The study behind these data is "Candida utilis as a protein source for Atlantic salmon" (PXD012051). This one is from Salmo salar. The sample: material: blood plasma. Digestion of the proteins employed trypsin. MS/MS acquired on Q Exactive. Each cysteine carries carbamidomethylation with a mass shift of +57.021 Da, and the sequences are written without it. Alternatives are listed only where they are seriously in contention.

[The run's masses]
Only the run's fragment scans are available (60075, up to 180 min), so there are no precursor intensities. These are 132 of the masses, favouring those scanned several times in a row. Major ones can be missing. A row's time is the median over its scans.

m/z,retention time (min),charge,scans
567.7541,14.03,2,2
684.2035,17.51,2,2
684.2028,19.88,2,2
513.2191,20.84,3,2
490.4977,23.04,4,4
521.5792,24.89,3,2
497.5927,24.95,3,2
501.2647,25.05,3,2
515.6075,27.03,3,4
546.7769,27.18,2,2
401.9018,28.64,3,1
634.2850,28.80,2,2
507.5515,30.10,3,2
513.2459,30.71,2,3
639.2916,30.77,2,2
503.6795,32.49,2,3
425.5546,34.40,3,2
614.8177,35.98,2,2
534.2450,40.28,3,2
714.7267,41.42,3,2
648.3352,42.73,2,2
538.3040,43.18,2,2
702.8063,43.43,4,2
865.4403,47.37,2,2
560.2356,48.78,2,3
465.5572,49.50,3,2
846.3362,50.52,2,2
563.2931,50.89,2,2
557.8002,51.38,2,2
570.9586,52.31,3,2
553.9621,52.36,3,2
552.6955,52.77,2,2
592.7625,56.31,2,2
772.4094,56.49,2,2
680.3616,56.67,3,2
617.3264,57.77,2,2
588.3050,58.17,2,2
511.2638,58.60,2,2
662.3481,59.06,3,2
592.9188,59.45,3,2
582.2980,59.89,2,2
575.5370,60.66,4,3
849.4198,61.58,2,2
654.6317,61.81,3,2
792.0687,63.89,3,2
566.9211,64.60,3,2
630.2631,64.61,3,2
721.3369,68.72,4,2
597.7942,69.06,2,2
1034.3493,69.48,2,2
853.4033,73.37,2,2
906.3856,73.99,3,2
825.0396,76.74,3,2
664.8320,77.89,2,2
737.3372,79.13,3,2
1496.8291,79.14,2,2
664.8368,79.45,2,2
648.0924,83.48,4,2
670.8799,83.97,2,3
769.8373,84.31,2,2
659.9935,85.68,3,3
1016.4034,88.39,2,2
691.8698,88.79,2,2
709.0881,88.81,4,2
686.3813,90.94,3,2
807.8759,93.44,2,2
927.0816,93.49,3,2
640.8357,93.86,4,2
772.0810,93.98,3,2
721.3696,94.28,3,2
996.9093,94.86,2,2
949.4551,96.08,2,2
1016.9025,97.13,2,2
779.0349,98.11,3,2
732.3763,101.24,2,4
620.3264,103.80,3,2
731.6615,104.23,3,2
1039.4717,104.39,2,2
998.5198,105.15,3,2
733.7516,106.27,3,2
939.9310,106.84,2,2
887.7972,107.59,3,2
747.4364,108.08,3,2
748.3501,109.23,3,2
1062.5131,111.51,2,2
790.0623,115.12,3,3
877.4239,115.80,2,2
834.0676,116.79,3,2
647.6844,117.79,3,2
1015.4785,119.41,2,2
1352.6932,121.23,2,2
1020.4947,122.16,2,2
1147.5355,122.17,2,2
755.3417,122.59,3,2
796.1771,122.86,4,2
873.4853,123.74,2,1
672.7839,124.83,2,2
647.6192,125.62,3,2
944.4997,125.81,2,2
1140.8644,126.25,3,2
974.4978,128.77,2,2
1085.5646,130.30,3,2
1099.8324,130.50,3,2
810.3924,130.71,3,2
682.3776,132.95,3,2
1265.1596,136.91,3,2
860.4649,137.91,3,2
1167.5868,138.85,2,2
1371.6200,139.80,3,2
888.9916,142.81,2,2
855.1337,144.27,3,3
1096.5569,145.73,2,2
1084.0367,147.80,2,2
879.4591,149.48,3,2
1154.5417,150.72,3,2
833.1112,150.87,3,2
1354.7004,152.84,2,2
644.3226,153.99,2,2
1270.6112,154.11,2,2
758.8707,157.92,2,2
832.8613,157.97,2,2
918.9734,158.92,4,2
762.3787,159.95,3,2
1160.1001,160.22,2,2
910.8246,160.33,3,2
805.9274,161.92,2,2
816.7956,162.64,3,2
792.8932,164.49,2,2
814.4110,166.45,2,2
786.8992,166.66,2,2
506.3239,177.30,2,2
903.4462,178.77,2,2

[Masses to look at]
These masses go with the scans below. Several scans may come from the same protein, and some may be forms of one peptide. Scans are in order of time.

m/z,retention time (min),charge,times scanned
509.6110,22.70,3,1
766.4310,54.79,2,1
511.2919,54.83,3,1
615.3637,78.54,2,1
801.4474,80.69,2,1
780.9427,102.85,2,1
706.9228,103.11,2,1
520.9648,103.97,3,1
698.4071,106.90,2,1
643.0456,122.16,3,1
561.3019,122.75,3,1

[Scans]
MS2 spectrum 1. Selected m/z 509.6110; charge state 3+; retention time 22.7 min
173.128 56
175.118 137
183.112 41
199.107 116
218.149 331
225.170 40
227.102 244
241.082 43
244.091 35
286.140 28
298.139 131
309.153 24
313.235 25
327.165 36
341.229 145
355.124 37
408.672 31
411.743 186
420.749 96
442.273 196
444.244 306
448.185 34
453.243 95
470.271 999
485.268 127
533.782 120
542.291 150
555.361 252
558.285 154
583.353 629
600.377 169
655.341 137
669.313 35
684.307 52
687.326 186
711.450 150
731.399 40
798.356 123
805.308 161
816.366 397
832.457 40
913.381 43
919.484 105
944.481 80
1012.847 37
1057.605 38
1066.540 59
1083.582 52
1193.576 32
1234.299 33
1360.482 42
Peptide matches:
* RIAELKEENPEAK 0.99
From: Leucine-rich repeat-containing protein DDB_G0290503 isoform X1 (LOC106569441, A0ABM3CUI0)
Annotation: 199.107 [internal PE-28]; 218.149 [y2]; 227.102 [internal PE]; 244.091 [internal EN]; 298.139 [internal PEA]; 313.235 [a3]; 341.229 [b3]; 411.743 [b7-18^2]; 420.749 [b7^2]; 442.273 [a4]; 444.244 [y4]; 453.243 [b4-17]; 470.271 [b4]; 485.268 [b8^2]; 533.782 [b9-17^2]; 542.291 [b9^2]; 555.361 [a5]; 558.285 [y5]; 583.353 [b5]; 655.341 [b11^2]; 669.313 [y6-18]; 687.326 [y6]; 711.450 [b6]; 798.356 [y7-18]; 816.366 [y7]; 1066.540 [b9-17]; 1083.582 [b9]

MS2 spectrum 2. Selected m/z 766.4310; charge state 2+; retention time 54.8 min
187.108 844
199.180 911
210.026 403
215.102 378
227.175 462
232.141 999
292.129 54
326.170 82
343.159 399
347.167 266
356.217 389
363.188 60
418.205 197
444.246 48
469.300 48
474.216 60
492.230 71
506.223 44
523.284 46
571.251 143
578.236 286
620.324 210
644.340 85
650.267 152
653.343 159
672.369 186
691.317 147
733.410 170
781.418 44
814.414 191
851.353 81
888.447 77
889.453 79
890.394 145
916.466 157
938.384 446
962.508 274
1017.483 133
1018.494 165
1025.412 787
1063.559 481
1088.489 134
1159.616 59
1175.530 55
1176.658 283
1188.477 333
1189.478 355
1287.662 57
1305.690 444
Peptide matches:
* IIELTTQLKESEK 0.99
From: Leucine-rich repeat-containing protein DDB_G0290503 isoform X1 (LOC106569441, A0ABM3CUI0)
Annotation: 199.180 [a2]; 227.175 [b2]; 356.217 [b3]; 363.188 [y3]; 444.246 [internal LTTQ]; 469.300 [b4]; 474.216 [y4-18]; 492.230 [y4]; 523.284 [y9-18^2]; 620.324 [y5]; 644.340 [y11-18^2]; 653.343 [y11^2]; 733.410 [y6]; 962.508 [y8]; 1063.559 [y9]; 1159.616 [y10-17]; 1176.658 [y10]; 1287.662 [y11-18]; 1305.690 [y11]

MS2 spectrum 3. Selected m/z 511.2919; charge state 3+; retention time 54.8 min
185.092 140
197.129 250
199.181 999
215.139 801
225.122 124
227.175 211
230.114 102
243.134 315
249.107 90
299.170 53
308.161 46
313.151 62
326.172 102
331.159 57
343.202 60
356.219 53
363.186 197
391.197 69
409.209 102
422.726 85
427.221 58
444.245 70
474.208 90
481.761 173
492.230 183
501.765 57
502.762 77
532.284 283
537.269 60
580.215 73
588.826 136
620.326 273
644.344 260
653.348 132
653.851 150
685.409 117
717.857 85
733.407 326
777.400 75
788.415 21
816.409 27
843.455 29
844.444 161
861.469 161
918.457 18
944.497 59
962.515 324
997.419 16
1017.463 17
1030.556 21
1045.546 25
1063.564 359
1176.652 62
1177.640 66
Same neutral mass as scan 2, in a different charge state and at about the same time. Recurring here: scan 2's y3, y4, y5, y6, y8, y9, y10 and y11^2.
Peptide matches:
* IIELTTQLKESEK 0.99
From: Leucine-rich repeat-containing protein DDB_G0290503 isoform X1 (LOC106569441, A0ABM3CUI0)
Annotation: 197.129 [internal LT-18]; 199.181 [a2]; 215.139 [internal LT]; 225.122 [internal IE-18]; 227.175 [b2]; 230.114 [internal TQ]; 243.134 [internal IE]; 313.151 [internal TTQ-18]; 331.159 [internal TTQ]; 356.219 [b3]; 363.186 [y3]; 422.726 [y7-17^2]; 444.245 [internal LTTQ]; 481.761 [y8^2]; 492.230 [y4]; 532.284 [y9^2]; 588.826 [y10^2]; 620.326 [y5]; 644.344 [y11-18^2]; 653.348 [y11^2]; 653.851 [y11^2 13C]; 733.407 [y6]; 843.455 [y7-18]; 844.444 [y7-17]; 861.469 [y7]; 944.497 [y8-18]; 962.515 [y8]; 1045.546 [y9-18]; 1063.564 [y9]; 1176.652 [y10]

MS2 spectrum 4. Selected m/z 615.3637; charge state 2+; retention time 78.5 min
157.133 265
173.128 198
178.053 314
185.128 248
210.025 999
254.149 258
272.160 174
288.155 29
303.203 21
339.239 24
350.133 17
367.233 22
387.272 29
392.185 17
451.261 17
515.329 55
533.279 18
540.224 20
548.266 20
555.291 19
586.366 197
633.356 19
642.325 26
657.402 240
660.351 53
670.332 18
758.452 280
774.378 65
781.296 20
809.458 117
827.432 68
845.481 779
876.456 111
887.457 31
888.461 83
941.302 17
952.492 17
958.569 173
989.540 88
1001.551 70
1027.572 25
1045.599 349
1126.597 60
Peptide matches:
* ALSLSTAAQIVR 0.99
From: Leucine-rich repeat-containing protein DDB_G0290503 isoform X1 (LOC106569441, A0ABM3CUI0)
Annotation: 157.133 [a2]; 185.128 [b2]; 254.149 [b3-18]; 272.160 [b3]; 288.155 [internal SLS]; 367.233 [b4-18]; 387.272 [y3]; 515.329 [y4]; 586.366 [y5]; 657.402 [y6]; 758.452 [y7]; 845.481 [y8]; 958.569 [y9]; 1045.599 [y10]

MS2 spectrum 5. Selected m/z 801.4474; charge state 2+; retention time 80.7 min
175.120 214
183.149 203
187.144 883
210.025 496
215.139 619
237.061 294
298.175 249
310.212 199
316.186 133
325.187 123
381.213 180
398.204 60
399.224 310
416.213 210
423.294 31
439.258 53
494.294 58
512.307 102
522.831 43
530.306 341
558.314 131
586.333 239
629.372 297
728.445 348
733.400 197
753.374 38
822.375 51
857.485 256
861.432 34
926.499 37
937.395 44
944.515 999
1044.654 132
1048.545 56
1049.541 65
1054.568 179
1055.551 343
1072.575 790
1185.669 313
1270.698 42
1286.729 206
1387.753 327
Peptide matches:
* TITTLQSEVVNLQR 0.99
From: Leucine-rich repeat-containing protein DDB_G0290503 isoform X1 (LOC106569441, A0ABM3CUI0)
Annotation: 175.120 [y1]; 187.144 [a2]; 215.139 [b2]; 298.175 [b3-18]; 316.186 [b3]; 399.224 [b4-18]; 512.307 [b5-18]; 530.306 [y4]; 629.372 [y5]; 728.445 [y6]; 857.485 [y7]; 926.499 [y8-18]; 944.515 [y8]; 1054.568 [b10-18]; 1055.551 [b10-17]; 1072.575 [b10]; 1185.669 [y10]; 1387.753 [y12]

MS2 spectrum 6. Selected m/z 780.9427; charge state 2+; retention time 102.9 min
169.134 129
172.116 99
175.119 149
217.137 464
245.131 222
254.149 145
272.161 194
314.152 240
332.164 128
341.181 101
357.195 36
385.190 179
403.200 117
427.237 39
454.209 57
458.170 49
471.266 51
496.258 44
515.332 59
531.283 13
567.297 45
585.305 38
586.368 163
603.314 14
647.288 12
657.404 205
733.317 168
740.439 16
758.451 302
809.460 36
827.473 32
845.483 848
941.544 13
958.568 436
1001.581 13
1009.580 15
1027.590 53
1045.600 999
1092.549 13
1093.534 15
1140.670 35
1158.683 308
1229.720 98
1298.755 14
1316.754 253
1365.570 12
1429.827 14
Relative to scan 4, this peptide measures about 331.16 Da heavier. Shared peaks include that scan's y4, y5, y6, y7, y8, y9 and y10. Shifted by that mass: that scan's b3 to 603.314 (b6 here).
Peptide matches:
* MLSALSLSTAAQIVR 0.99
From: Leucine-rich repeat-containing protein DDB_G0290503 isoform X1 (LOC106569441, A0ABM3CUI0)
Annotation: 175.119 [y1]; 217.137 [a2]; 245.131 [b2]; 254.149 [internal LSA-18]; 272.161 [internal LSA]; 314.152 [b3-18]; 332.164 [b3]; 385.190 [b4-18]; 403.200 [b4]; 515.332 [y4]; 585.305 [b6-18]; 586.368 [y5]; 603.314 [b6]; 657.404 [y6]; 740.439 [y7-18]; 758.451 [y7]; 827.473 [y8-18]; 845.483 [y8]; 941.544 [y9-17]; 958.568 [y9]; 1027.590 [y10-18]; 1045.600 [y10]; 1140.670 [y11-18]; 1158.683 [y11]; 1229.720 [y12]; 1316.754 [y13]; 1429.827 [y14]

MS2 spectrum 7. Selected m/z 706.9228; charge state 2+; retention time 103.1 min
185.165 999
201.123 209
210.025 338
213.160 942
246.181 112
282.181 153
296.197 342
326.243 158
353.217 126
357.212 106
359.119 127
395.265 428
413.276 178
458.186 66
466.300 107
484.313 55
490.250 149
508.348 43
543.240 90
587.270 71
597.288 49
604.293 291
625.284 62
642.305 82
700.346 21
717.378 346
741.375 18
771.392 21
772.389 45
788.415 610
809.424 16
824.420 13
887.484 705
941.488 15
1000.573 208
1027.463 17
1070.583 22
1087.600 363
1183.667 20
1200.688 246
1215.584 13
Peptide matches:
* LVLSIVALNDEVK 0.99
From: Leucine-rich repeat-containing protein DDB_G0290503 isoform X1 (LOC106569441, A0ABM3CUI0)
Annotation: 185.165 [a2]; 201.123 [internal LS]; 213.160 [b2]; 246.181 [y2]; 326.243 [b3]; 357.212 [y3-18]; 359.119 [internal NDE]; 395.265 [b4-18]; 413.276 [b4]; 458.186 [internal NDEV]; 490.250 [y4]; 508.348 [b5-18]; 587.270 [y5-17]; 604.293 [y5]; 700.346 [y6-17]; 717.378 [y6]; 771.392 [y7-17]; 788.415 [y7]; 887.484 [y8]; 1000.573 [y9]; 1070.583 [y10-17]; 1087.600 [y10]; 1183.667 [y11-17]; 1200.688 [y11]

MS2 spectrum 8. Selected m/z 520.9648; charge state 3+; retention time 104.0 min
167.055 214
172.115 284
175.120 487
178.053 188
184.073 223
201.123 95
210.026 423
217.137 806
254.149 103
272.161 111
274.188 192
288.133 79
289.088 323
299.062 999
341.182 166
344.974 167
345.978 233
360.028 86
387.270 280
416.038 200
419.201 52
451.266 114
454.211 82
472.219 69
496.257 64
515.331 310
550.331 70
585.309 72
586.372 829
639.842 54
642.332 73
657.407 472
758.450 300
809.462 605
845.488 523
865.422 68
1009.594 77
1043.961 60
Same neutral mass as scan 6, in a different charge state. The peaks in common include that scan's y1, y4, y5, y6, y7 and y8.
Peptide matches:
* MLSALSLSTAAQIVR 0.99
From: Leucine-rich repeat-containing protein DDB_G0290503 isoform X1 (LOC106569441, A0ABM3CUI0)
Annotation: 175.120 [y1]; 201.123 [internal LS]; 217.137 [a2]; 254.149 [internal LSA-18]; 272.161 [internal LSA]; 274.188 [y2]; 387.270 [y3]; 515.331 [y4]; 585.309 [b6-18]; 586.372 [y5]; 657.407 [y6]; 758.450 [y7]; 845.488 [y8]

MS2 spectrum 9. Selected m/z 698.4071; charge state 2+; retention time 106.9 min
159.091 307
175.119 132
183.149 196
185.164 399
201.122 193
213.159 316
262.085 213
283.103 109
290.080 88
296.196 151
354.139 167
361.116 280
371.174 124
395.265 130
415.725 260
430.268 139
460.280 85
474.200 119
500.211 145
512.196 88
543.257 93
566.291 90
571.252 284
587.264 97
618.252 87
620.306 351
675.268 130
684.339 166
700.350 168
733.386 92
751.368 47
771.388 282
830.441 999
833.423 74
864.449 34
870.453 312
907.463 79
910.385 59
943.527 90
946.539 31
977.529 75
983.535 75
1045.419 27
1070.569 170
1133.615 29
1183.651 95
Relative to scan 7, the neutral mass is about 17.03 Da lighter. The peaks in common include that scan's b2. Moved by the same mass: scan 7's y5 to 587.264, y6 to 700.350, y7 to 771.388, y8 to 870.453, y9 to 983.535.
Peptide matches:
* LVLSIVALN(-17.03)DEVK 0.70
From: Leucine-rich repeat-containing protein DDB_G0290503 isoform X1 (LOC106569441, A0ABM3CUI0), if the peptide is right
Annotation: 185.164 [a2]; 213.159 [b2]; 395.265 [b4-18]; 587.264 [y5]; 700.350 [y6]; 771.388 [y7]; 870.453 [y8]; 983.535 [y9]; 1070.569 [y10]; 1183.651 [y11]

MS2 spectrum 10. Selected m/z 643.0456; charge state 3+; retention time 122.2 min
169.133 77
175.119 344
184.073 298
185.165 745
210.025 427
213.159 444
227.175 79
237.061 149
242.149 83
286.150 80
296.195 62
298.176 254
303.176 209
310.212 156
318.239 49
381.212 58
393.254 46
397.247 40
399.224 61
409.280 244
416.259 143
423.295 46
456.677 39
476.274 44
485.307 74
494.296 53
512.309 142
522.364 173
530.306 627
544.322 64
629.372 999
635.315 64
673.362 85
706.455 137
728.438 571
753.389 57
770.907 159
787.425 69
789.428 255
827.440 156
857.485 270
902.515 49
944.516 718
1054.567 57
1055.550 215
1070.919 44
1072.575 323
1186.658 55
Compared with scan 5, the neutral mass is about 325.23 Da heavier. Recurring here: that scan's y1, y4, y5, y6, y7 and y8.
Peptide matches:
* LVLTITTLQSEVVNLQR 0.99
From: Leucine-rich repeat-containing protein DDB_G0290503 isoform X1 (LOC106569441, A0ABM3CUI0)
Annotation: 175.119 [y1]; 185.165 [a2]; 213.159 [b2]; 242.149 [internal LQ]; 286.150 [y2-17]; 303.176 [y2]; 409.280 [b4-18]; 416.259 [y3]; 522.364 [b5-18]; 530.306 [y4]; 629.372 [y5]; 728.438 [y6]; 857.485 [y7]; 944.516 [y8]; 1054.567 [y9-18]; 1055.550 [y9-17]; 1072.575 [y9]

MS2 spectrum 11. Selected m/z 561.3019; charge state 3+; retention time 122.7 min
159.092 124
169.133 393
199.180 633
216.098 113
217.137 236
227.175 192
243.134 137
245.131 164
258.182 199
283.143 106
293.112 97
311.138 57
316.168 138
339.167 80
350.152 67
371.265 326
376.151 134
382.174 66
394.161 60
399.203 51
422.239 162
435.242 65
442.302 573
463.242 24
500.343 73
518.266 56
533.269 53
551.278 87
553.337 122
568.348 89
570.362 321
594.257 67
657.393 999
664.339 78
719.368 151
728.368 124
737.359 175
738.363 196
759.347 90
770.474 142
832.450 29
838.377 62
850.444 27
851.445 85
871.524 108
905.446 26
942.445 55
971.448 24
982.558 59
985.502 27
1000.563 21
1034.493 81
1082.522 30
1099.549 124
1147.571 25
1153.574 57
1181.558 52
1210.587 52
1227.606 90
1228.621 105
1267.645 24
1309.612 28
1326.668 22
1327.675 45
Peptide matches: unassigned

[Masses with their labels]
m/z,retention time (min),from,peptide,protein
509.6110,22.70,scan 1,RIAELKEENPEAK,Leucine-rich repeat-containing protein DDB_G0290503 isoform X1 (A0ABM3CUI0)
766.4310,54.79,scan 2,IIELTTQLKESEK,Leucine-rich repeat-containing protein DDB_G0290503 isoform X1 (A0ABM3CUI0)
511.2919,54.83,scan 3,IIELTTQLKESEK,Leucine-rich repeat-containing protein DDB_G0290503 isoform X1 (A0ABM3CUI0)
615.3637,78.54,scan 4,ALSLSTAAQIVR,Leucine-rich repeat-containing protein DDB_G0290503 isoform X1 (A0ABM3CUI0)
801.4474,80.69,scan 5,TITTLQSEVVNLQR,Leucine-rich repeat-containing protein DDB_G0290503 isoform X1 (A0ABM3CUI0)
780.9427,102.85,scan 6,MLSALSLSTAAQIVR,Leucine-rich repeat-containing protein DDB_G0290503 isoform X1 (A0ABM3CUI0)
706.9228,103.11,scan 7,LVLSIVALNDEVK,Leucine-rich repeat-containing protein DDB_G0290503 isoform X1 (A0ABM3CUI0)
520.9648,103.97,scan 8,MLSALSLSTAAQIVR,Leucine-rich repeat-containing protein DDB_G0290503 isoform X1 (A0ABM3CUI0)
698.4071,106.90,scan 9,LVLSIVALN(-17.03)DEVK (uncertain),"Leucine-rich repeat-containing protein DDB_G0290503 isoform X1 (A0ABM3CUI0), if the peptide is right"
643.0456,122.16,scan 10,LVLTITTLQSEVVNLQR,Leucine-rich repeat-containing protein DDB_G0290503 isoform X1 (A0ABM3CUI0)
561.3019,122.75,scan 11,no label,-

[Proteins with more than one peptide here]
- Scans 1, 2, 3, 4, 5, 6, 7, 8 and 10: 7 peptides of Leucine-rich repeat-containing protein DDB_G0290503 isoform X1 (LOC106569441, A0ABM3CUI0). These scans cover residues 486-498, 594-625 and 663-688 of its 2322 residues. Scan 9 may belong here too.